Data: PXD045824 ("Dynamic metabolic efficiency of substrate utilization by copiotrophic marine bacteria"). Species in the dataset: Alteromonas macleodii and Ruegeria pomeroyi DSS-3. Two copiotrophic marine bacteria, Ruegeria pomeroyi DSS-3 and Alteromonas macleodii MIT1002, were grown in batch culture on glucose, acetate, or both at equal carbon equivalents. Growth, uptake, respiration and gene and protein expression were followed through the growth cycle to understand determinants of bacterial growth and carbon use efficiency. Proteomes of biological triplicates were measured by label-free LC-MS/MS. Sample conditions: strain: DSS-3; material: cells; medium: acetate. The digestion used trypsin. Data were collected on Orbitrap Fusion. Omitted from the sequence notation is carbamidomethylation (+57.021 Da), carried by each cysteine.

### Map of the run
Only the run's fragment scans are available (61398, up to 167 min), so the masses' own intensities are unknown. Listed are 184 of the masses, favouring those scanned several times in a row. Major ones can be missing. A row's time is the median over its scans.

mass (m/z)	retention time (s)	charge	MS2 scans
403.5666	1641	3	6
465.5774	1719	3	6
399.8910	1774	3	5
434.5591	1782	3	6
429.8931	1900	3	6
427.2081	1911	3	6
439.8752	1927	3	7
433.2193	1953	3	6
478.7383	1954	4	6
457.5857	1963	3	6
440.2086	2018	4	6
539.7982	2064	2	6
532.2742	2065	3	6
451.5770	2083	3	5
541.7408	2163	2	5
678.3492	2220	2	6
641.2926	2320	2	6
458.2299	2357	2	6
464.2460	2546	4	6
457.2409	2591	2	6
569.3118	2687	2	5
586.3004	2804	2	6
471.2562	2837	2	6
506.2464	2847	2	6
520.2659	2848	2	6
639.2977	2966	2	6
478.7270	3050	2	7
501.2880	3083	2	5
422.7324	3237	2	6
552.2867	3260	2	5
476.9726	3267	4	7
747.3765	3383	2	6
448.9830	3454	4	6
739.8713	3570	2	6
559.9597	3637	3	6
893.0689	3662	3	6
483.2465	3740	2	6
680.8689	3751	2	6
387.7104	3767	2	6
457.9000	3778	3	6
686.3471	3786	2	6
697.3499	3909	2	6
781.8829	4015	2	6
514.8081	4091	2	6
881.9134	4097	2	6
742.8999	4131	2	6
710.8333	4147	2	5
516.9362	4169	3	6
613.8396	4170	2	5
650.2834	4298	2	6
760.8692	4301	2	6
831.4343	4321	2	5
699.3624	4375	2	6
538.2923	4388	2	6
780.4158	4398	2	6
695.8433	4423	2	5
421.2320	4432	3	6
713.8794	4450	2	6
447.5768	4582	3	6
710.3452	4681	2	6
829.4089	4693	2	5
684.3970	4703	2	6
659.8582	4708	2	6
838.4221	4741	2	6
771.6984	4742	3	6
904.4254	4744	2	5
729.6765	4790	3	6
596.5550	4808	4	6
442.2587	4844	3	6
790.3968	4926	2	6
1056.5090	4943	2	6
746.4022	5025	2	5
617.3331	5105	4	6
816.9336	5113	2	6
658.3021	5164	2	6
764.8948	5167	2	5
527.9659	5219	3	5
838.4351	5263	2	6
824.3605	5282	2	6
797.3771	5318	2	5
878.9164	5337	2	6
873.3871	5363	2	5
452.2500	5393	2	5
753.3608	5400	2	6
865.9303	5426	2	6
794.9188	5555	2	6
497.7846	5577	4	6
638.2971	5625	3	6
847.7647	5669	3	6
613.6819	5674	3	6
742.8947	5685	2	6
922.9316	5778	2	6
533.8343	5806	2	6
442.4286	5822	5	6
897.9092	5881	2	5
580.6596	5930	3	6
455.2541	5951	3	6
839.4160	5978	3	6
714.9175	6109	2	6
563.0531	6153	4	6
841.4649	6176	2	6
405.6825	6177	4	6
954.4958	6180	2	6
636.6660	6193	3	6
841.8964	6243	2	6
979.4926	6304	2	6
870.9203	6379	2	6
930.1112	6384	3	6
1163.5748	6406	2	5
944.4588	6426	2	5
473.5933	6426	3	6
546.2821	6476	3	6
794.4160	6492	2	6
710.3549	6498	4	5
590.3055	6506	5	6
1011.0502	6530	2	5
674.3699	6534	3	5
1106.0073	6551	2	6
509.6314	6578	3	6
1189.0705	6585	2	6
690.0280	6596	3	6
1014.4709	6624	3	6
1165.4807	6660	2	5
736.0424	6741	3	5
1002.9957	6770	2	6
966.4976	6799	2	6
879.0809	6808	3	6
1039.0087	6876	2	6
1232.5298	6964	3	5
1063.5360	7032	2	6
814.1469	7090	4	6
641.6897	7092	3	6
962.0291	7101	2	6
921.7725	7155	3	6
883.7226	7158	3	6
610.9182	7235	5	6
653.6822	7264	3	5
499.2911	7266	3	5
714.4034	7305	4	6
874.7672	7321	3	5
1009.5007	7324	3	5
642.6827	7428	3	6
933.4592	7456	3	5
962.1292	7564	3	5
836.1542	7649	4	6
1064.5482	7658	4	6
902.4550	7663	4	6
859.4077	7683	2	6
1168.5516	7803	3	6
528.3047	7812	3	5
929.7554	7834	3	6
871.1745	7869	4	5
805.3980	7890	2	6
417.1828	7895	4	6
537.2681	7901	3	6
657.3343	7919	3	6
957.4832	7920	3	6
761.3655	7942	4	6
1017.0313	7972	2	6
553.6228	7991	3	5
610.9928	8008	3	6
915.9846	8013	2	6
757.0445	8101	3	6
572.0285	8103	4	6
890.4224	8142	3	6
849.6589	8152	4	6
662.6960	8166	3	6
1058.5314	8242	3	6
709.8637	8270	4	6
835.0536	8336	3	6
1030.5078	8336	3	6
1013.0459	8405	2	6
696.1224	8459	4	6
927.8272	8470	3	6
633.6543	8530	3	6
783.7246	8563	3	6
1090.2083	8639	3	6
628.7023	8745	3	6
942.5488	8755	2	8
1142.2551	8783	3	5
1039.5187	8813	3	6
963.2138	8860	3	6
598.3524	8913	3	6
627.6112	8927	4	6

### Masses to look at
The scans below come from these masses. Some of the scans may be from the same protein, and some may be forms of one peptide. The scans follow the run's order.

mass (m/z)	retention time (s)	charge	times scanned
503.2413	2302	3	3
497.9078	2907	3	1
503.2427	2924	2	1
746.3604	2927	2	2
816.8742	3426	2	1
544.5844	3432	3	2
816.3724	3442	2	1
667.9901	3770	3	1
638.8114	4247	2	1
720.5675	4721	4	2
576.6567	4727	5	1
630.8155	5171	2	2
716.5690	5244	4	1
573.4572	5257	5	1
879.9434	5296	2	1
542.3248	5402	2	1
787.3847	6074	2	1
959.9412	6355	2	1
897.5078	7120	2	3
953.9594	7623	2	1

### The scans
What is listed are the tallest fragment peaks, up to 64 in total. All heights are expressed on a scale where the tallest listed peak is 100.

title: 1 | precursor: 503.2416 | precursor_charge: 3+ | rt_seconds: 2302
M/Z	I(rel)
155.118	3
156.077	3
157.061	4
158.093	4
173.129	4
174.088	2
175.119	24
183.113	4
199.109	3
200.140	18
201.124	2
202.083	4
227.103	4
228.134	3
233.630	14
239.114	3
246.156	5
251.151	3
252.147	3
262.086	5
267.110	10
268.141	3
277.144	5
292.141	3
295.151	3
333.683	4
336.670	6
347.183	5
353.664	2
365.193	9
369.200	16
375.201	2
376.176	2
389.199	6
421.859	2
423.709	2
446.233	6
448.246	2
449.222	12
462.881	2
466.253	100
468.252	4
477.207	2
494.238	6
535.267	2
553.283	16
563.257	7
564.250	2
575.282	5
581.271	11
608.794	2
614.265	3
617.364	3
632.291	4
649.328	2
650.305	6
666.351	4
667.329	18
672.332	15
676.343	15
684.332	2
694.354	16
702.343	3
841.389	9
Ions assigned: 175.119 [y1], 369.200 [y3], 466.253 [y4], 233.630 [y4²⁺], 553.283 [y5], 277.144 [y5²⁺], 667.329 [y6], 228.134 [b2], 365.193 [b3], 494.238 [b4], 581.271 [b5], 694.354 [b6], 841.389 [b7], 158.093 [y1-NH3], 295.151 [y2-NH3], 449.222 [y4-NH3], 268.141 [y5-H2O²⁺], 650.305 [y6-NH3], 347.183 [b3-H2O], 477.207 [b4-NH3], 563.257 [b5-H2O], 676.343 [b6-H2O], 200.140 [a2], 173.129 [SL-CO internal], 174.088 [NS-CO internal], 183.113 [SL-H2O internal], 201.124 [SL internal], 202.083 [NS internal], 239.114 [HE-CO internal], 251.151 [LH internal], 262.086 [M[Oxidation]N internal], 267.110 [HE internal], 292.141 [PGH internal]
Top candidate: NLHESLM[Oxidation]NSPGHR [0.99]
Source protein: PaxA, putative (SPO0227, Q5LX13)
Another precursor seems to contribute: KAQAESSMPEAEAR/3 at m/z 502.24, with 246.156 [y2], 375.201 [y3], 575.282 [y5], 672.332 [y6], 702.343 [b7]

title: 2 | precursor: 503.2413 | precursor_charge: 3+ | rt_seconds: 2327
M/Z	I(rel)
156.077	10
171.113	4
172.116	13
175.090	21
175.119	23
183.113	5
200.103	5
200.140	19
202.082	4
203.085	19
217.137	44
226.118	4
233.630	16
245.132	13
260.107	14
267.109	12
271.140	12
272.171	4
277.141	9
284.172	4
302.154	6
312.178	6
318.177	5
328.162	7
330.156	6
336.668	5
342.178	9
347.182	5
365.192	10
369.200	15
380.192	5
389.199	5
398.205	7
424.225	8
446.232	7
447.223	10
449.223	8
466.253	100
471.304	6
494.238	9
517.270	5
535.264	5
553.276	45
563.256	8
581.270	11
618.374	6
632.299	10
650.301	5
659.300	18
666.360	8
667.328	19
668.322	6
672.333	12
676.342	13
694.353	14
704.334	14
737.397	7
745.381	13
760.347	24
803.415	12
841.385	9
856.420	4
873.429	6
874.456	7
The same precursor as scan 1 and at about the same time. Shared peaks include scan 1's b5, b6, b7, y1, y3, y4, y4²⁺ and y6.
Ions assigned: 175.119 [y1], 312.178 [y2], 369.200 [y3], 466.253 [y4], 233.630 [y4²⁺], 667.328 [y6], 365.192 [b3], 494.238 [b4], 581.270 [b5], 694.353 [b6], 841.385 [b7], 449.223 [y4-NH3], 650.301 [y6-NH3], 347.182 [b3-H2O], 563.256 [b5-H2O], 676.342 [b6-H2O], 200.140 [a2], 553.276 [a5], 666.360 [a6], 202.082 [NS internal], 267.109 [HE internal], 380.192 [LHE internal]
Top candidate: NLHESLM[Oxidation]NSPGHR [0.99]
Source protein: PaxA, putative (SPO0227, Q5LX13)
Another precursor seems to contribute: MQIDAQGNK/2 at m/z 502.74, with 260.107 [b2], 318.177 [y3], 517.270 [y5], 632.299 [y6], 745.381 [y7]

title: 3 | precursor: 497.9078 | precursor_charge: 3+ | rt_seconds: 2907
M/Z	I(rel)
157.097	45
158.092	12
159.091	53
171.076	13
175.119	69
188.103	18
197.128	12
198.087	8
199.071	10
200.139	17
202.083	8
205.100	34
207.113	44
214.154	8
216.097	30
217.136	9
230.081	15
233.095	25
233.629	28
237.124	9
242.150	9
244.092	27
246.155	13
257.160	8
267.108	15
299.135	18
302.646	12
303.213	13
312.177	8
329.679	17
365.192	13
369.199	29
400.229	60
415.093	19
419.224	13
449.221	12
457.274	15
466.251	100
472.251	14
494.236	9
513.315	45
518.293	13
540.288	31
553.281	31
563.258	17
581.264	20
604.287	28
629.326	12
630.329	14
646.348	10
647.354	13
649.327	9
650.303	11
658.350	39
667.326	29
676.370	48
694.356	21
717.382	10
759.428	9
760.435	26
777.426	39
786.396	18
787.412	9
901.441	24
Against scan 2, this peptide measures about 16.00 Da lighter. Recurring here: that scan's b5, b6, y1, y2, y3, y4, y4²⁺ and y6.
Ions assigned: 175.119 [y1], 312.177 [y2], 369.199 [y3], 466.251 [y4], 233.629 [y4²⁺], 553.281 [y5], 667.326 [y6], 365.192 [b3], 494.236 [b4], 581.264 [b5], 694.356 [b6], 158.092 [y1-NH3], 449.221 [y4-NH3], 650.303 [y6-NH3], 563.258 [b5-H2O], 200.139 [a2], 299.135 [NSP internal]
Top candidate: NLHESLMNSPGHR [0.99]
Source protein: PaxA, putative (SPO0227, Q5LX13)

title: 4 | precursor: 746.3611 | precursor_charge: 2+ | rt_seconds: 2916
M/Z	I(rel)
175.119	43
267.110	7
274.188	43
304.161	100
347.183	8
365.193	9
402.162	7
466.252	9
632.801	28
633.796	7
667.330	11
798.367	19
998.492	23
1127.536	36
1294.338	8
Same neutral mass as scan 3, in a different charge state and at about the same time. Recurring here: scan 3's b3, y1, y4 and y6.
Ions assigned: 175.119 [y1], 466.252 [y4], 667.330 [y6], 798.367 [y7], 998.492 [y9], 1127.536 [y10], 632.801 [y11²⁺], 365.193 [b3], 347.183 [b3-H2O], 267.110 [HE internal]
Top candidate: NLHESLMNSPGHR [0.99]
Source protein: PaxA, putative (SPO0227, Q5LX13)

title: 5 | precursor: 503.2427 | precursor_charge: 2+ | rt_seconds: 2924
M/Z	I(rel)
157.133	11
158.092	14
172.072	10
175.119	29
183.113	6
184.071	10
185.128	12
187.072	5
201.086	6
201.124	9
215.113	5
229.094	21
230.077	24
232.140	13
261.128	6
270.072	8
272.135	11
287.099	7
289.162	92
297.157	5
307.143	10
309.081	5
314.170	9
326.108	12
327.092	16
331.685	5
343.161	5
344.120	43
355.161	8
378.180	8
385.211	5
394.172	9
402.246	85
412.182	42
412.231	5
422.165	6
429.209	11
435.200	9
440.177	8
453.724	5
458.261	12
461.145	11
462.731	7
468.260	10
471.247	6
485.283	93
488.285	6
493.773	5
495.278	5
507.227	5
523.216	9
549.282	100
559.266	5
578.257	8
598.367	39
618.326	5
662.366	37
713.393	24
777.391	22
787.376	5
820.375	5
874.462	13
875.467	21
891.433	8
Ions assigned: 175.119 [y1], 232.140 [y2], 289.162 [y3], 402.246 [y4], 549.282 [y5], 662.366 [y6], 331.685 [y6²⁺], 777.391 [y7], 891.433 [y8], 229.094 [b3], 344.120 [b4], 158.092 [y1-NH3], 215.113 [y2-NH3], 272.135 [y3-NH3], 485.283 [y5-CH4SO], 598.367 [y6-CH4SO], 713.393 [y7-CH4SO], 326.108 [b4-H2O], 327.092 [b4-NH3], 440.177 [b5-NH3], 471.247 [p-CH4SO²⁺], 172.072 [GN internal], 230.077 [ND internal], 261.128 [IM[Oxidation] internal], 287.099 [GND internal], 343.161 [NDI internal]
Top candidate: GGNDIM[Oxidation]IGGR [0.99]
Source protein: PaxA, putative (SPO0227, Q5LX13)

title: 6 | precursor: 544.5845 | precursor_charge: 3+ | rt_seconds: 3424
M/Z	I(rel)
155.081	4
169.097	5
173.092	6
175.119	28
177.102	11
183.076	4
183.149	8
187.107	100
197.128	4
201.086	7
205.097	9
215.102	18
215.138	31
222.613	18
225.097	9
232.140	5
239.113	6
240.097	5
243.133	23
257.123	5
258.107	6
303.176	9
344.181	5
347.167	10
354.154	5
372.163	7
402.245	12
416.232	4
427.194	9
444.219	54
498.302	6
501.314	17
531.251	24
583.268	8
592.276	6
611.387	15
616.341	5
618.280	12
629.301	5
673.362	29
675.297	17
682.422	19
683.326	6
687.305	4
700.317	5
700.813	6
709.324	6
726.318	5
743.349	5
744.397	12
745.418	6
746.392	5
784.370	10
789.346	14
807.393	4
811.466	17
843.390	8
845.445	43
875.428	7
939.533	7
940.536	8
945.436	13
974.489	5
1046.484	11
Ions assigned: 175.119 [y1], 347.167 [y3], 444.219 [y4], 222.613 [y4²⁺], 531.251 [y5], 618.280 [y6], 675.297 [y7], 789.346 [y8], 945.436 [y10], 1046.484 [y11], 592.276 [y12²⁺], 709.324 [y14²⁺], 215.102 [b2], 687.305 [b6], 843.390 [b8], 427.194 [y4-NH3], 257.123 [y5-H2O²⁺], 583.268 [y12-H2O²⁺], 700.317 [y14-H2O²⁺], 700.813 [y14-NH3²⁺], 726.318 [b7-H2O], 187.107 [a2], 155.081 [PG internal], 225.097 [SH internal], 239.113 [HT internal], 354.154 [FSH-H2O internal], 372.163 [FSH internal]
Top candidate: DVFSHTGVNGSSPGDR [0.99]
Source protein: PaxA, putative (SPO0227, Q5LX13)

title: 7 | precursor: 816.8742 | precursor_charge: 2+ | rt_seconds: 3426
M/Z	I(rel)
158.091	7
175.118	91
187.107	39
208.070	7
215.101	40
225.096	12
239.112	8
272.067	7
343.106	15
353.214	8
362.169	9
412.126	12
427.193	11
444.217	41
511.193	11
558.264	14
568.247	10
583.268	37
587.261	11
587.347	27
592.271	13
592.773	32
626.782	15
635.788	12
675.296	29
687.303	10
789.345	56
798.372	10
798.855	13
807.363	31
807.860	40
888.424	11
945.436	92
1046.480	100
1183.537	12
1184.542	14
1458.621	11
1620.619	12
Ions assigned: 175.118 [y1], 444.217 [y4], 675.296 [y7], 789.345 [y8], 945.436 [y10], 1046.480 [y11], 1183.537 [y12], 592.271 [y12²⁺], 635.788 [y13²⁺], 215.101 [b2], 362.169 [b3], 687.303 [b6], 158.091 [y1-NH3], 427.193 [y4-NH3], 583.268 [y12-H2O²⁺], 626.782 [y13-H2O²⁺], 568.247 [b5-H2O], 187.107 [a2], 807.363 [p-H2O²⁺], 807.860 [p-NH3²⁺], 225.096 [SH internal], 239.112 [HT internal], 592.773 [y12²⁺ iso1], 1184.542 [y12 iso1]
Top candidate: DVFSHTGVNGSSPGDR via the M+1 peak [0.99]
Source protein: PaxA, putative (SPO0227, Q5LX13)

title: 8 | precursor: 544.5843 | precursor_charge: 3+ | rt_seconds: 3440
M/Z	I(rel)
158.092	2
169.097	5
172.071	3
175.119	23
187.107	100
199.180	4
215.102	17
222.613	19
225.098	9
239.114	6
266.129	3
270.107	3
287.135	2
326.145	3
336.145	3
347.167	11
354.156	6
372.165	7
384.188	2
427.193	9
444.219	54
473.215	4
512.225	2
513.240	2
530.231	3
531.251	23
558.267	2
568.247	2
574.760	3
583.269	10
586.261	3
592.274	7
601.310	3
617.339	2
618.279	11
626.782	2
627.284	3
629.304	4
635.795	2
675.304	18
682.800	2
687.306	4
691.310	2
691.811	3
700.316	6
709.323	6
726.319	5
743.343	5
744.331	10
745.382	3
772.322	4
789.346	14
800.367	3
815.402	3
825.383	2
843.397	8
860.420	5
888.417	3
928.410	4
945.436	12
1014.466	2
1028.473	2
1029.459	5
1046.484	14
The same precursor as scan 6 and at about the same time. The peaks in common include that scan's y5, y6, y7, y8, y10, y11, y12²⁺ and y14²⁺.
Ions assigned: 175.119 [y1], 347.167 [y3], 444.219 [y4], 222.613 [y4²⁺], 531.251 [y5], 266.129 [y5²⁺], 618.279 [y6], 675.304 [y7], 789.346 [y8], 888.417 [y9], 945.436 [y10], 1046.484 [y11], 592.274 [y12²⁺], 635.795 [y13²⁺], 709.323 [y14²⁺], 215.102 [b2], 586.261 [b5], 687.306 [b6], 744.331 [b7], 843.397 [b8], 1014.466 [b10], 158.092 [y1-NH3], 427.193 [y4-NH3], 513.240 [y5-H2O], 772.322 [y8-NH3], 928.410 [y10-NH3], 1028.473 [y11-H2O], 1029.459 [y11-NH3], 583.269 [y12-H2O²⁺], 626.782 [y13-H2O²⁺], 627.284 [y13-NH3²⁺], 700.316 [y14-H2O²⁺], 568.247 [b5-H2O], 726.319 [b7-H2O], 825.383 [b8-H2O], 187.107 [a2], 558.267 [a5], 815.402 [a8], 172.071 [NG internal], 225.098 [SH internal], 239.114 [HT internal], 270.107 [PGD internal], 326.145 [SHT internal], 354.156 [FSH-H2O internal], 372.165 [FSH internal], 473.215 [FSHT internal]
Top candidate: DVFSHTGVNGSSPGDR [0.99]
Source protein: PaxA, putative (SPO0227, Q5LX13)

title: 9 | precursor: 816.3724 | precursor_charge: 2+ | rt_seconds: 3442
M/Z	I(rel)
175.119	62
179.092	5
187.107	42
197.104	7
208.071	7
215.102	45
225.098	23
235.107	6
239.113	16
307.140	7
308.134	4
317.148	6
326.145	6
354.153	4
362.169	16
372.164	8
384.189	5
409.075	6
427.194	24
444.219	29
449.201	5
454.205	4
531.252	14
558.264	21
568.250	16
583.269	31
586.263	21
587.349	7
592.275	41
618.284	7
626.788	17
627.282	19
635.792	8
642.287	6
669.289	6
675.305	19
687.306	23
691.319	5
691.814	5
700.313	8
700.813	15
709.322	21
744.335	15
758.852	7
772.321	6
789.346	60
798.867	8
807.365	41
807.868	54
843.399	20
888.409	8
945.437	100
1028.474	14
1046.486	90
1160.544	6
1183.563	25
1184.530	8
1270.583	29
Same neutral mass as scan 8, in a different charge state and at about the same time. Shared peaks include scan 8's y7, y8, y9, y10, y11, y12²⁺, y13²⁺ and y14²⁺.
Ions assigned: 175.119 [y1], 444.219 [y4], 531.252 [y5], 618.284 [y6], 675.305 [y7], 789.346 [y8], 888.409 [y9], 945.437 [y10], 1046.486 [y11], 592.275 [y12²⁺], 1270.583 [y13], 635.792 [y13²⁺], 709.322 [y14²⁺], 758.852 [y15²⁺], 215.102 [b2], 362.169 [b3], 449.201 [b4], 586.263 [b5], 687.306 [b6], 744.335 [b7], 843.399 [b8], 427.194 [y4-NH3], 772.321 [y8-NH3], 1028.474 [y11-H2O], 583.269 [y12-H2O²⁺], 626.788 [y13-H2O²⁺], 627.282 [y13-NH3²⁺], 700.313 [y14-H2O²⁺], 700.813 [y14-NH3²⁺], 568.250 [b5-H2O], 669.289 [b6-H2O], 187.107 [a2], 558.264 [a5], 807.365 [p-H2O²⁺], 807.868 [p-NH3²⁺], 197.104 [SH-CO internal], 225.098 [SH internal], 235.107 [FS internal], 239.113 [HT internal], 308.134 [SHT-H2O internal], 326.145 [SHT internal], 354.153 [FSH-H2O internal], 372.164 [FSH internal]
Top candidate: DVFSHTGVNGSSPGDR [0.99]
Source protein: PaxA, putative (SPO0227, Q5LX13)

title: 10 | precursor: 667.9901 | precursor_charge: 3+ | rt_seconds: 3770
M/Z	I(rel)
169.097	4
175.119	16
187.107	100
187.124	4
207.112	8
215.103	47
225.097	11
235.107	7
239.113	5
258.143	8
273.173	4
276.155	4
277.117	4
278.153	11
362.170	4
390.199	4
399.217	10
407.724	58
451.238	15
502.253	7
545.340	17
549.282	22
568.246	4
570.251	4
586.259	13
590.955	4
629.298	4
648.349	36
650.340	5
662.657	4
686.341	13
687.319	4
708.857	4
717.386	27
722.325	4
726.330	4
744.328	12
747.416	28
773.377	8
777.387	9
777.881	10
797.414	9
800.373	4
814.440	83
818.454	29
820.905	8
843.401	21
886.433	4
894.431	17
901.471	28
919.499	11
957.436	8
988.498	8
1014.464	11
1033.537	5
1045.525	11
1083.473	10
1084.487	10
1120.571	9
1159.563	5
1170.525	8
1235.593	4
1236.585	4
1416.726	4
Compared with scan 6, this peptide measures about 370.22 Da heavier. The peaks in common include that scan's b2 and b8. Moved by the same mass, divided by the ion's charge: that scan's y1 to 545.340 (y4 here), y3 to 717.386 (y6 here), y4 to 814.440 (y7 here), y4²⁺ to 407.724 (y7²⁺ here), y5 to 901.471 (y8 here).
Ions assigned: 276.155 [y2], 545.340 [y4], 273.173 [y4²⁺], 717.386 [y6], 814.440 [y7], 407.724 [y7²⁺], 901.471 [y8], 451.238 [y8²⁺], 988.498 [y9], 1045.525 [y10], 1159.563 [y11], 708.857 [y14²⁺], 777.387 [y15²⁺], 820.905 [y16²⁺], 894.431 [y17²⁺], 215.103 [b2], 362.170 [b3], 586.259 [b5], 744.328 [b7], 843.401 [b8], 957.436 [b9], 1014.464 [b10], 258.143 [y2-H2O], 797.414 [y7-NH3], 568.246 [b5-H2O], 1083.473 [b11-H2O], 1170.525 [b12-H2O], 187.107 [a2], 207.112 [FS-CO internal], 225.097 [SH internal], 235.107 [FS internal], 239.113 [HT internal]
Top candidate: DVFSHTGVNGSSPGDRIEK [0.99]
Source protein: PaxA, putative (SPO0227, Q5LX13)

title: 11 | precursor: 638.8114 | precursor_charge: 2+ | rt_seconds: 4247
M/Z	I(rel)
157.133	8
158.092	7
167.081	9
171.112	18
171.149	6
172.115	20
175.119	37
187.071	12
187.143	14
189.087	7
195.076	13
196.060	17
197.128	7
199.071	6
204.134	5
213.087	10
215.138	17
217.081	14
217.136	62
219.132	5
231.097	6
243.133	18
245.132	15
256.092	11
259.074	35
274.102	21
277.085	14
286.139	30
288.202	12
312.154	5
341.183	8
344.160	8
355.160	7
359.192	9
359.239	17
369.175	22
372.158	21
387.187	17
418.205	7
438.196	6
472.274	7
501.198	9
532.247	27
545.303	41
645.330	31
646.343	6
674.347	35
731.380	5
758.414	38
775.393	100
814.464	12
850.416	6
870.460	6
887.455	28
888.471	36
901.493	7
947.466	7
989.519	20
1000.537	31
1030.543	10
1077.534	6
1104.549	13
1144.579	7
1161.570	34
Ions assigned: 175.119 [y1], 418.205 [y3], 532.247 [y4], 645.330 [y5], 758.414 [y6], 887.455 [y7], 1000.537 [y8], 277.085 [b2], 158.092 [y1-NH3], 213.087 [b2-CH4SO], 259.074 [b2-H2O], 372.158 [b3-H2O], 501.198 [b4-H2O]
Top candidate: EM[Oxidation]LELINNER [0.99]
Source protein: PaxA, putative (SPO0227, Q5LX13)
Another precursor seems to contribute: IGDTLTEGEALR/2 at m/z 637.83, with 171.112 [b2], 286.139 [b3], 288.202 [y2], 359.239 [y3], 387.187 [b4], 545.303 [y5], 674.347 [y6], 775.393 [y7], 888.471 [y8], 989.519 [y9], 1104.549 [y10], 1161.570 [y11]

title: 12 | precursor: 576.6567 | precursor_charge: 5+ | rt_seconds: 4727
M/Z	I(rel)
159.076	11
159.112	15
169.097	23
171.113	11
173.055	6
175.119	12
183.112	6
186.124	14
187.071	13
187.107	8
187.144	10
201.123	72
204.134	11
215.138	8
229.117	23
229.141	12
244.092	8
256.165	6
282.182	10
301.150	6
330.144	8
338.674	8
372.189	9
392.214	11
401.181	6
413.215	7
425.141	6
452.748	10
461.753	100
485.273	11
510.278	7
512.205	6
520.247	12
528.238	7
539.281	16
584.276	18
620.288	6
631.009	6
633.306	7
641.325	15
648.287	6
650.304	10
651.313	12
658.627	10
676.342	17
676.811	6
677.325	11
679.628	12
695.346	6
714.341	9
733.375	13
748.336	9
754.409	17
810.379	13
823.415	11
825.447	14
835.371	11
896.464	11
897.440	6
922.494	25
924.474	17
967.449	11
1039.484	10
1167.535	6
Ions assigned: 204.134 [y2], 392.214 [y4], 539.281 [y5], 676.342 [y6], 338.674 [y6²⁺], 823.415 [y7], 1039.484 [y9], 520.247 [y9²⁺], 1167.535 [y11], 584.276 [y11²⁺], 676.811 [y14²⁺], 679.628 [y20³⁺], 186.124 [b2], 301.150 [b3], 372.189 [b4], 485.273 [b5], 714.341 [b8], 187.107 [y2-NH3], 169.097 [b2-NH3], 244.092 [GGE internal], 425.141 [GDDH internal]
Top candidate: GKDALDGGEGDDHM[Oxidation]LGGAGADTFHFSTGK [0.99]
Source protein: PaxA, putative (SPO0227, Q5LX13)
Another precursor seems to contribute: DLPALIDEHK/2 at m/z 575.81, with 229.117 [b2], 413.215 [y3], 528.238 [y4], 641.325 [y5], 754.409 [y6], 825.447 [y7], 922.494 [y8]

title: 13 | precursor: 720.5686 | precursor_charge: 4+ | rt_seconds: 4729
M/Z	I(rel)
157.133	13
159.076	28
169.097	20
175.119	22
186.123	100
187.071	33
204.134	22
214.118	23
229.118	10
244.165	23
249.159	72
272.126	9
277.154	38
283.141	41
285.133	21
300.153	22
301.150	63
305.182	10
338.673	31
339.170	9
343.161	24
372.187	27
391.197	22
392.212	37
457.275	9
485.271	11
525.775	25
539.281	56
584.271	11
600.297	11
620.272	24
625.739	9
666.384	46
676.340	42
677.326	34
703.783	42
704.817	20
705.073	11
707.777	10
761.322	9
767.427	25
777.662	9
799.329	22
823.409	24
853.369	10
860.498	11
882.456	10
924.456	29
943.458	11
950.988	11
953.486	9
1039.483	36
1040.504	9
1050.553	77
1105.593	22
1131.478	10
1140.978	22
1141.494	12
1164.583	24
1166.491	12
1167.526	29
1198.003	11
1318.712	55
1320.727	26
The same neutral mass as scan 12, in a different charge state and at about the same time. Recurring here: that scan's y2, y4, y5, y6, y6²⁺, y7, y9 and y11²⁺.
Ions assigned: 204.134 [y2], 305.182 [y3], 392.212 [y4], 539.281 [y5], 676.340 [y6], 338.673 [y6²⁺], 823.409 [y7], 924.456 [y8], 1039.483 [y9], 584.271 [y11²⁺], 1198.003 [y24²⁺], 186.123 [b2], 301.150 [b3], 372.187 [b4], 485.271 [b5], 600.297 [b6], 707.777 [b14²⁺], 1131.478 [y23-H2O²⁺], 169.097 [b2-NH3], 283.141 [b3-H2O], 457.275 [a5], 300.153 [DAL internal], 343.161 [LDGG internal]
Top candidate: GKDALDGGEGDDHM[Oxidation]LGGAGADTFHFSTGK [0.99]
Source protein: PaxA, putative (SPO0227, Q5LX13)
Another precursor seems to contribute: YLNPADTPPDLPK/2 at m/z 720.87, with 244.165 [y2], 277.154 [b2], 391.197 [b3], 666.384 [y6], 767.427 [y7], 882.456 [y8], 953.486 [y9], 1164.583 [y11]

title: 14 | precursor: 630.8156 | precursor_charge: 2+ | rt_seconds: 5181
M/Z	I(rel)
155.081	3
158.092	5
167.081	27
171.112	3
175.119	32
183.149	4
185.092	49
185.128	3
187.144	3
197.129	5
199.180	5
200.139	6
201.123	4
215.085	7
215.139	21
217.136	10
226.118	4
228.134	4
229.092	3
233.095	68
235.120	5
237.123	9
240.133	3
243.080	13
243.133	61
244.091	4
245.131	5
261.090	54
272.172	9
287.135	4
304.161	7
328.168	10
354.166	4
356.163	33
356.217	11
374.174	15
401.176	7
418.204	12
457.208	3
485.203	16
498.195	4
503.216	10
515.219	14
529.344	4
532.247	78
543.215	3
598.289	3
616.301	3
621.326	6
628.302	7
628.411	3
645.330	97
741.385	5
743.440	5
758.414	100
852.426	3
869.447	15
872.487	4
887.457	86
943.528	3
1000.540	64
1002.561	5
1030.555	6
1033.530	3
Against scan 11, this peptide measures about 15.99 Da lighter. The peaks in common include that scan's y1, y3, y4, y5, y6, y7 and y8. Shifted by that mass: scan 11's b2 to 261.090.
Ions assigned: 175.119 [y1], 304.161 [y2], 418.204 [y3], 532.247 [y4], 645.330 [y5], 758.414 [y6], 887.457 [y7], 1000.540 [y8], 261.090 [b2], 374.174 [b3], 503.216 [b4], 616.301 [b5], 158.092 [y1-NH3], 287.135 [y2-NH3], 401.176 [y3-NH3], 515.219 [y4-NH3], 628.302 [y5-NH3], 741.385 [y6-NH3], 869.447 [y7-H2O], 243.080 [b2-H2O], 356.163 [b3-H2O], 485.203 [b4-H2O], 598.289 [b5-H2O], 233.095 [a2], 200.139 [IN-CO internal], 215.139 [LE-CO internal], 217.136 [ML-CO internal], 228.134 [IN internal], 229.092 [NN internal], 243.133 [LE internal], 244.091 [NE internal], 245.131 [ML internal], 356.217 [LEL internal]
Top candidate: EMLELINNER [0.99]
Source protein: PaxA, putative (SPO0227, Q5LX13)
Another precursor seems to contribute: QTSAEDVLAAVR/2 at m/z 630.33, with 529.344 [y5], 628.411 [y6], 743.440 [y7], 872.487 [y8], 1030.555 [y10]

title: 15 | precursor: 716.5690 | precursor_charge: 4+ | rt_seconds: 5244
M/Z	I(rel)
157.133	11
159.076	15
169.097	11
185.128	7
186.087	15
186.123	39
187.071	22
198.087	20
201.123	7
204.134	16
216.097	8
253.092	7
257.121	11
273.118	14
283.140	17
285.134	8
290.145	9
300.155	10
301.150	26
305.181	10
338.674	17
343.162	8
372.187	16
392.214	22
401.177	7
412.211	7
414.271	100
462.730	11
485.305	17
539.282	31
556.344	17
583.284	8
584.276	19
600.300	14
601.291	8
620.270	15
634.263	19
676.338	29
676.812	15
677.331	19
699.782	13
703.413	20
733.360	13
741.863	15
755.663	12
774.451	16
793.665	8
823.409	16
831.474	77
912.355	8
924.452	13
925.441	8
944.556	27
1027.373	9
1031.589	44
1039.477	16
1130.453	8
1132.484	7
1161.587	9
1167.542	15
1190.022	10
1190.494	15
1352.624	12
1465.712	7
Against scan 13, the neutral mass is about 16.00 Da lighter. The peaks in common include that scan's y4, y5, y6, y6²⁺, y7, y8, y9 and y11²⁺. Moved by the same mass, divided by the ion's charge: that scan's b14²⁺ to 699.782.
Ions assigned: 204.134 [y2], 305.181 [y3], 392.214 [y4], 539.282 [y5], 676.338 [y6], 338.674 [y6²⁺], 823.409 [y7], 412.211 [y7²⁺], 924.452 [y8], 462.730 [y8²⁺], 1039.477 [y9], 1167.542 [y11], 584.276 [y11²⁺], 1352.624 [y14], 676.812 [y14²⁺], 1465.712 [y15], 733.360 [y15²⁺], 1132.484 [y23²⁺], 793.665 [y24³⁺], 186.123 [b2], 301.150 [b3], 372.187 [b4], 600.300 [b6], 1130.453 [b12], 634.263 [b13²⁺], 699.782 [b14²⁺], 169.097 [b2-NH3], 283.140 [b3-H2O], 157.133 [AL-CO internal], 159.076 [TG internal], 185.128 [AL internal], 186.087 [GGA internal], 187.071 [DA internal], 253.092 [DH internal], 285.134 [FH internal], 300.155 [DAL internal], 343.162 [LDGG internal]
Top candidate: GKDALDGGEGDDHMLGGAGADTFHFSTGK [0.99]
Source protein: PaxA, putative (SPO0227, Q5LX13)
Another precursor seems to contribute: GSAGQSLGAFAAPGLK/2 at m/z 716.38, with 216.097 [b3], 273.118 [b4], 401.177 [b5], 414.271 [y4], 485.305 [y5], 556.344 [y6], 601.291 [b7], 703.413 [y7], 774.451 [y8], 831.474 [y9], 944.556 [y10], 1031.589 [y11]

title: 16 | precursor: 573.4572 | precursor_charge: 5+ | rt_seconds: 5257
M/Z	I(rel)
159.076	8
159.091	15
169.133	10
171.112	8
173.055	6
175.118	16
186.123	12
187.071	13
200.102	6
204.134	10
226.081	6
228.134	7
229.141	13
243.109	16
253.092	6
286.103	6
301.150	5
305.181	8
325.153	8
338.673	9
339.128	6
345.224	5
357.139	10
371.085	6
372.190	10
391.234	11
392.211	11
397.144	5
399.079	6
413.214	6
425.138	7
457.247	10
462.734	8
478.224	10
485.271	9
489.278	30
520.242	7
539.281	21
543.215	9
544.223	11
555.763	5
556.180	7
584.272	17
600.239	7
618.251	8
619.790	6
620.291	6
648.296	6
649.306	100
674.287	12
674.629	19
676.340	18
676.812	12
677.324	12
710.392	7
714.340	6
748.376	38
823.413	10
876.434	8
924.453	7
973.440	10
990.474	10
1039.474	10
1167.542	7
Same neutral mass as scan 15, in a different charge state and at about the same time. The peaks in common include that scan's y6²⁺, y7, y8, y8²⁺, y9, y11, y11²⁺ and y14²⁺.
Ions assigned: 204.134 [y2], 305.181 [y3], 392.211 [y4], 539.281 [y5], 676.340 [y6], 338.673 [y6²⁺], 823.413 [y7], 924.453 [y8], 462.734 [y8²⁺], 1039.474 [y9], 520.242 [y9²⁺], 555.763 [y10²⁺], 1167.542 [y11], 584.272 [y11²⁺], 619.790 [y12²⁺], 648.296 [y13²⁺], 676.812 [y14²⁺], 674.287 [y20³⁺], 186.123 [b2], 301.150 [b3], 372.190 [b4], 485.271 [b5], 714.340 [b8], 200.102 [AGA internal], 228.134 [LGG internal], 243.109 [GGAG internal], 425.138 [GDDH internal], 620.291 [y12²⁺ iso1]
Top candidate: GKDALDGGEGDDHMLGGAGADTFHFSTGK [0.99]
Source protein: PaxA, putative (SPO0227, Q5LX13)
Another precursor seems to contribute: ESSAWGINQVCGSGLR/3 at m/z 574.27, with 175.118 [y1], 345.224 [y3], 489.278 [y5], 618.251 [b6], 649.306 [y6], 748.376 [y7], 876.434 [y8], 973.440 [b9], 990.474 [y9]

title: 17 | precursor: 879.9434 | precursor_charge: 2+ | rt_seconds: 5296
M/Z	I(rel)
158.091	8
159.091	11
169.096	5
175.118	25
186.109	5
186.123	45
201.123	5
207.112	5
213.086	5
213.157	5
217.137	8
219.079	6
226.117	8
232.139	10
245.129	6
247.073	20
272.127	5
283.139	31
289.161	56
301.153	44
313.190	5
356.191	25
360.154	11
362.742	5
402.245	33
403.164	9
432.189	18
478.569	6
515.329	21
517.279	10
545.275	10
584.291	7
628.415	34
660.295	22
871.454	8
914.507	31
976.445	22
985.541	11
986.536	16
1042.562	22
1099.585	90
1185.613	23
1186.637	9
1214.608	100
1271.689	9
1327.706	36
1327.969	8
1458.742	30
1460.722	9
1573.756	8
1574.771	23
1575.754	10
Ions assigned: 175.118 [y1], 232.139 [y2], 289.161 [y3], 402.245 [y4], 515.329 [y5], 628.415 [y6], 914.507 [y9], 985.541 [y10], 1042.562 [y11], 1099.585 [y12], 1214.608 [y13], 1458.742 [y15], 1573.756 [y16], 186.123 [b2], 301.153 [b3], 432.189 [b4], 545.275 [b5], 660.295 [b6], 158.091 [y1-NH3], 169.096 [b2-NH3], 283.139 [b3-H2O], 517.279 [a5], 217.137 [ML-CO internal], 219.079 [DM-CO internal], 245.129 [ML internal], 247.073 [DM internal]
Top candidate: GKDMLDGGAGNDLLIGGR [0.99]
Source protein: PaxA, putative (SPO0227, Q5LX13)

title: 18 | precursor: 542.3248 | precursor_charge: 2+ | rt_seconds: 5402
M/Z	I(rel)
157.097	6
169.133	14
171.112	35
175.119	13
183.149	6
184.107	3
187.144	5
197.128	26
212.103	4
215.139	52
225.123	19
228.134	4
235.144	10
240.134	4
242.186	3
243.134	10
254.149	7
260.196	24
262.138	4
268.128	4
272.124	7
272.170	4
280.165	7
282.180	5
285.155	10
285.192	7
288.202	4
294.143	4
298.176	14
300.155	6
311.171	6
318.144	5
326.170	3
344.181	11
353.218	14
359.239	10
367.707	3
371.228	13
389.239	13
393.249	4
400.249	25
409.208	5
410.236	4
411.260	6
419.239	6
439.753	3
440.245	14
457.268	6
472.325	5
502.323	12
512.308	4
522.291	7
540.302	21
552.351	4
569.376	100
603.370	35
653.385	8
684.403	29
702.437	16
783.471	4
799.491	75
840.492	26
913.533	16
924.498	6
Ions assigned: 260.196 [y2], 389.239 [y3], 502.323 [y4], 603.370 [y5], 702.437 [y6], 799.491 [y7], 400.249 [y7²⁺], 913.533 [y8], 457.268 [y8²⁺], 171.112 [b2], 285.155 [b3], 242.186 [y2-H2O], 371.228 [y3-H2O], 268.128 [b3-NH3], 280.165 [PVT-H2O internal], 298.176 [PVT internal], 311.171 [NPV internal], 326.170 [TLE-H2O internal], 344.181 [TLE internal], 411.260 [PVTL internal], 540.302 [PVTLE internal], 653.385 [PVTLEL internal]
Top candidate: GLNPVTLELK [0.99]
Source protein: PaxA, putative (SPO0227, Q5LX13)
Another precursor seems to contribute: ELGVDPIALR/2 at m/z 541.81, with 175.119 [y1], 243.134 [b2], 288.202 [y2], 300.155 [b3], 359.239 [y3], 472.325 [y4], 569.376 [y5], 684.403 [y6], 783.471 [y7], 840.492 [y8]

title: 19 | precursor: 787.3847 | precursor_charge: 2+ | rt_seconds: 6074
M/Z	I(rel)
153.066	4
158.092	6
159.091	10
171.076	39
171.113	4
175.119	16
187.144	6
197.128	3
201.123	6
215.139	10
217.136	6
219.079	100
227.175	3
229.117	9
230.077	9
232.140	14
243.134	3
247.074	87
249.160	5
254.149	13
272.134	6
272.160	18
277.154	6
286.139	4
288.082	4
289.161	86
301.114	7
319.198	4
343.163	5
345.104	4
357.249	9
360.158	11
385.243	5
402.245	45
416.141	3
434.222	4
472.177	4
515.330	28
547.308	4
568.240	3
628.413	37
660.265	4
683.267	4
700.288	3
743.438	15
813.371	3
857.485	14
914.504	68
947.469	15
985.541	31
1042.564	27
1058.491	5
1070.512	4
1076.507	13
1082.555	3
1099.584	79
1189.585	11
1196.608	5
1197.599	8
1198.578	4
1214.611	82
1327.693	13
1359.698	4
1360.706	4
Against scan 17, the neutral mass is about 185.12 Da lighter. Shared peaks include scan 17's y4, y5, y6, y9, y10, y11, y12 and y13. Shifted by that mass: scan 17's b4 to 247.074 (b2 here), b5 to 360.158 (b3 here).
Ions assigned: 175.119 [y1], 232.140 [y2], 289.161 [y3], 402.245 [y4], 515.330 [y5], 628.413 [y6], 743.438 [y7], 857.485 [y8], 914.504 [y9], 985.541 [y10], 1042.564 [y11], 1099.584 [y12], 1214.611 [y13], 1327.693 [y14], 247.074 [b2], 360.158 [b3], 660.265 [b7], 158.092 [y1-NH3], 272.134 [y3-NH3], 1082.555 [y12-NH3], 1196.608 [y13-H2O], 219.079 [a2], 171.113 [IG internal], 201.123 [LD-CO internal], 227.175 [LL internal], 229.117 [LD internal], 230.077 [ND internal], 286.139 [LDG internal], 301.114 [DGGA internal], 343.163 [NDL internal]
Top candidate: DMLDGGAGNDLLIGGR [0.99]
Source protein: PaxA, putative (SPO0227, Q5LX13)
Another precursor seems to contribute: ITGLLEGEDVLDTAK/2 at m/z 787.42, with 215.139 [b2], 272.160 [b3], 319.198 [y3], 385.243 [b4], 434.222 [y4], 547.308 [y5], 947.469 [y9], 1076.507 [y10], 1189.585 [y11], 1359.698 [y13]

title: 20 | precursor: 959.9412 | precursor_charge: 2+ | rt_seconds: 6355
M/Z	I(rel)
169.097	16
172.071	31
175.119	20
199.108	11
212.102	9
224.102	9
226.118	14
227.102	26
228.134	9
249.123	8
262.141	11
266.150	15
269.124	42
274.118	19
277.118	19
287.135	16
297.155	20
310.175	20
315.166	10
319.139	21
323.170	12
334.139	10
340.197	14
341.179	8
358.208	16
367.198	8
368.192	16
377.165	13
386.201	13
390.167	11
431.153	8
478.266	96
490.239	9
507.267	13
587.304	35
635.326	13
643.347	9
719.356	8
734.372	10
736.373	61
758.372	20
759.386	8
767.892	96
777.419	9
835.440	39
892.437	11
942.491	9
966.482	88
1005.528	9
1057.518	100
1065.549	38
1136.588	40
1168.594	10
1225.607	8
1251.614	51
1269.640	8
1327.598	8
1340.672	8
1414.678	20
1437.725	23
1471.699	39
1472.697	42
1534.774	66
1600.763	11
Ions assigned: 175.119 [y1], 507.267 [y4], 635.326 [y5], 736.373 [y6], 835.440 [y7], 966.482 [y8], 1065.549 [y9], 1136.588 [y10], 1251.614 [y11], 1414.678 [y12], 1471.699 [y13], 172.071 [b2], 319.139 [b3], 490.239 [y4-NH3], 431.153 [b4-NH3], 334.139 [FEG internal], 1472.697 [y13 iso1]
Top candidate: GNFEGYDAVMVTQNFAR [0.99]
Source protein: PaxA, putative (SPO0227, Q5LX13)
Another precursor seems to contribute: AGVSAPPATYLDLADPAYK/2 at m/z 960.49, with 228.134 [b3], 310.175 [y2], 315.166 [b4], 386.201 [b5], 478.266 [y4], 892.437 [y8], 1005.528 [y9], 1168.594 [y10], 1269.640 [y11], 1340.672 [y12], 1437.725 [y13], 1534.774 [y14]

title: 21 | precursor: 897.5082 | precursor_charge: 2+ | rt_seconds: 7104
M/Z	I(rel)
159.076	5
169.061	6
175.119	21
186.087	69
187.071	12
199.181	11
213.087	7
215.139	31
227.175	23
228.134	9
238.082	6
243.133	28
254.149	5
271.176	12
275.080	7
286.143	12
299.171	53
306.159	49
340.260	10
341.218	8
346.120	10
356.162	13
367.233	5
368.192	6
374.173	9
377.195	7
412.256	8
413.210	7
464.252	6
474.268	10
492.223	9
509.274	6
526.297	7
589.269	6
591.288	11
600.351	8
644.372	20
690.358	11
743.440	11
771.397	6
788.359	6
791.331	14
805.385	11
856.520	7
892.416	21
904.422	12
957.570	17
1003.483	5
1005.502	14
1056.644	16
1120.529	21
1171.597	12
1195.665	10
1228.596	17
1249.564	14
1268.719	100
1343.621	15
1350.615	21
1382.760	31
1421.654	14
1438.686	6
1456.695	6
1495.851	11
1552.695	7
Ions assigned: 175.119 [y1], 474.268 [y4], 644.372 [y6], 743.440 [y7], 856.520 [y8], 957.570 [y9], 1056.644 [y10], 1268.719 [y12], 1382.760 [y13], 1495.851 [y14], 186.087 [b2], 299.171 [b3], 412.256 [b4], 526.297 [b5], 169.061 [b2-NH3], 509.274 [b5-NH3], 271.176 [a3], 199.181 [IL-CO internal], 213.087 [PD internal], 215.139 [TL internal], 227.175 [IL internal], 228.134 [NI internal], 243.133 [IE internal], 341.218 [NIL internal]
Top candidate: ANILNPDVTLVGIGIER [0.99]
Source protein: PaxA, putative (SPO0227, Q5LX13)

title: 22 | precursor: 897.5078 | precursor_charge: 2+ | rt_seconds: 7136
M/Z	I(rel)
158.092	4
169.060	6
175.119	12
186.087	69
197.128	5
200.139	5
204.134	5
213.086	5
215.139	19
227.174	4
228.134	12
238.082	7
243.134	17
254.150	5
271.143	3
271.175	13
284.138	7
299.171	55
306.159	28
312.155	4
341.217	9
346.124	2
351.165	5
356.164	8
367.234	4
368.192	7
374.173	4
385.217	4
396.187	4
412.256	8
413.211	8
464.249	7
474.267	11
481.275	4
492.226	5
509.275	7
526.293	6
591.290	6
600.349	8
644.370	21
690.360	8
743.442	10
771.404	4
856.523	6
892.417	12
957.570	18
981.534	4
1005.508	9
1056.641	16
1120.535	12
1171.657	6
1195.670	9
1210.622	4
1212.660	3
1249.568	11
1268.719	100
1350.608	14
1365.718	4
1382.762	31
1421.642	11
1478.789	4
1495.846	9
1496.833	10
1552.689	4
The same precursor as scan 21. Recurring here: that scan's y6, y7, y8, y9, y10, y12, y13 and y14.
Ions assigned: 175.119 [y1], 474.267 [y4], 644.370 [y6], 743.442 [y7], 856.523 [y8], 957.570 [y9], 1056.641 [y10], 1171.657 [y11], 1268.719 [y12], 1382.762 [y13], 1495.846 [y14], 186.087 [b2], 299.171 [b3], 412.256 [b4], 526.293 [b5], 169.060 [b2-NH3], 509.275 [b5-NH3], 158.092 [a2], 271.175 [a3], 197.128 [TL-H2O internal], 200.139 [NI-CO internal], 213.086 [PD internal], 215.139 [TL internal], 227.174 [IL internal], 228.134 [NI internal], 243.134 [IE internal], 312.155 [PDV internal], 341.217 [NIL internal]
Top candidate: ANILNPDVTLVGIGIER [0.99]
Source protein: PaxA, putative (SPO0227, Q5LX13)

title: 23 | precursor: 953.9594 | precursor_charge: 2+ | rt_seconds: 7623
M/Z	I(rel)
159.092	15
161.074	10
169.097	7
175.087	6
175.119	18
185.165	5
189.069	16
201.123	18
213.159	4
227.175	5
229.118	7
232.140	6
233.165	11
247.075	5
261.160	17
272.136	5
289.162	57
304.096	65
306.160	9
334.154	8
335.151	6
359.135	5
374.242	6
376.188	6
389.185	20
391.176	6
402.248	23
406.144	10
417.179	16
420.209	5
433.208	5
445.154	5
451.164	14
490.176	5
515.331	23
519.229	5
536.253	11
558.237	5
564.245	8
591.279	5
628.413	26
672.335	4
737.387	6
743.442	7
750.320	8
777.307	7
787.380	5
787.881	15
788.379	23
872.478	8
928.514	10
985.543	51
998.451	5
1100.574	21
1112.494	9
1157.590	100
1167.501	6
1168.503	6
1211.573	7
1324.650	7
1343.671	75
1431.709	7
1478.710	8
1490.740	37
Ions assigned: 175.119 [y1], 232.140 [y2], 289.162 [y3], 402.248 [y4], 515.331 [y5], 628.413 [y6], 743.442 [y7], 928.514 [y9], 985.543 [y10], 1100.574 [y11], 1157.590 [y12], 1343.671 [y13], 672.335 [y13²⁺], 1490.740 [y14], 189.069 [b2], 304.096 [b3], 417.179 [b4], 564.245 [b5], 750.320 [b6], 272.136 [y3-NH3], 161.074 [a2], 389.185 [a4], 536.253 [a5], 201.123 [DI-CO internal], 227.175 [IL internal], 229.118 [DI internal], 233.165 [IF-CO internal], 247.075 [MD internal], 261.160 [IF internal], 306.160 [FW-CO internal], 334.154 [FW internal], 359.135 [WGD internal], 376.188 [DIF internal], 391.176 [FWG internal], 159.092 [imm W]
Top candidate: GMDIFWGDGGQDILIGGR [0.99]
Source protein: PaxA, putative (SPO0227, Q5LX13)

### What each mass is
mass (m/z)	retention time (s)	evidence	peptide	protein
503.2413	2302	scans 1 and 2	NLHESLM[Oxidation]NSPGHR	PaxA, putative (Q5LX13)
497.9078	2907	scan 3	NLHESLMNSPGHR	PaxA, putative (Q5LX13)
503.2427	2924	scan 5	GGNDIM[Oxidation]IGGR	PaxA, putative (Q5LX13)
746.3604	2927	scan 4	NLHESLMNSPGHR	PaxA, putative (Q5LX13)
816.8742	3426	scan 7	DVFSHTGVNGSSPGDR via the M+1 peak	PaxA, putative (Q5LX13)
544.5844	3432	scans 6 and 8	DVFSHTGVNGSSPGDR	PaxA, putative (Q5LX13)
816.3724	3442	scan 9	DVFSHTGVNGSSPGDR	PaxA, putative (Q5LX13)
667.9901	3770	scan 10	DVFSHTGVNGSSPGDRIEK	PaxA, putative (Q5LX13)
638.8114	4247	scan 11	EM[Oxidation]LELINNER	PaxA, putative (Q5LX13)
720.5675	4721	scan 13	GKDALDGGEGDDHM[Oxidation]LGGAGADTFHFSTGK	PaxA, putative (Q5LX13)
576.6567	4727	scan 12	GKDALDGGEGDDHM[Oxidation]LGGAGADTFHFSTGK	PaxA, putative (Q5LX13)
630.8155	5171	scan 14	EMLELINNER	PaxA, putative (Q5LX13)
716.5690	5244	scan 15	GKDALDGGEGDDHMLGGAGADTFHFSTGK	PaxA, putative (Q5LX13)
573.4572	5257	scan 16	GKDALDGGEGDDHMLGGAGADTFHFSTGK	PaxA, putative (Q5LX13)
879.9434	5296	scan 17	GKDMLDGGAGNDLLIGGR	PaxA, putative (Q5LX13)
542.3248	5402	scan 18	GLNPVTLELK	PaxA, putative (Q5LX13)
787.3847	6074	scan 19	DMLDGGAGNDLLIGGR	PaxA, putative (Q5LX13)
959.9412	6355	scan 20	GNFEGYDAVMVTQNFAR	PaxA, putative (Q5LX13)
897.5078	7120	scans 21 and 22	ANILNPDVTLVGIGIER	PaxA, putative (Q5LX13)
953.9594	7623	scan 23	GMDIFWGDGGQDILIGGR	PaxA, putative (Q5LX13)

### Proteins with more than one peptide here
- Scans 1, 2, 3, 4, 5, 6, 7, 8, 9, 10, 11, 12, 13, 14, 15, 16, 17, 18, 19, 20, 21, 22 and 23: 12 peptides of PaxA, putative (SPO0227, Q5LX13). These scans cover residues 10-19, 23-32, 48-66, 98-144, 296-323 and 342-388 of its 456 residues.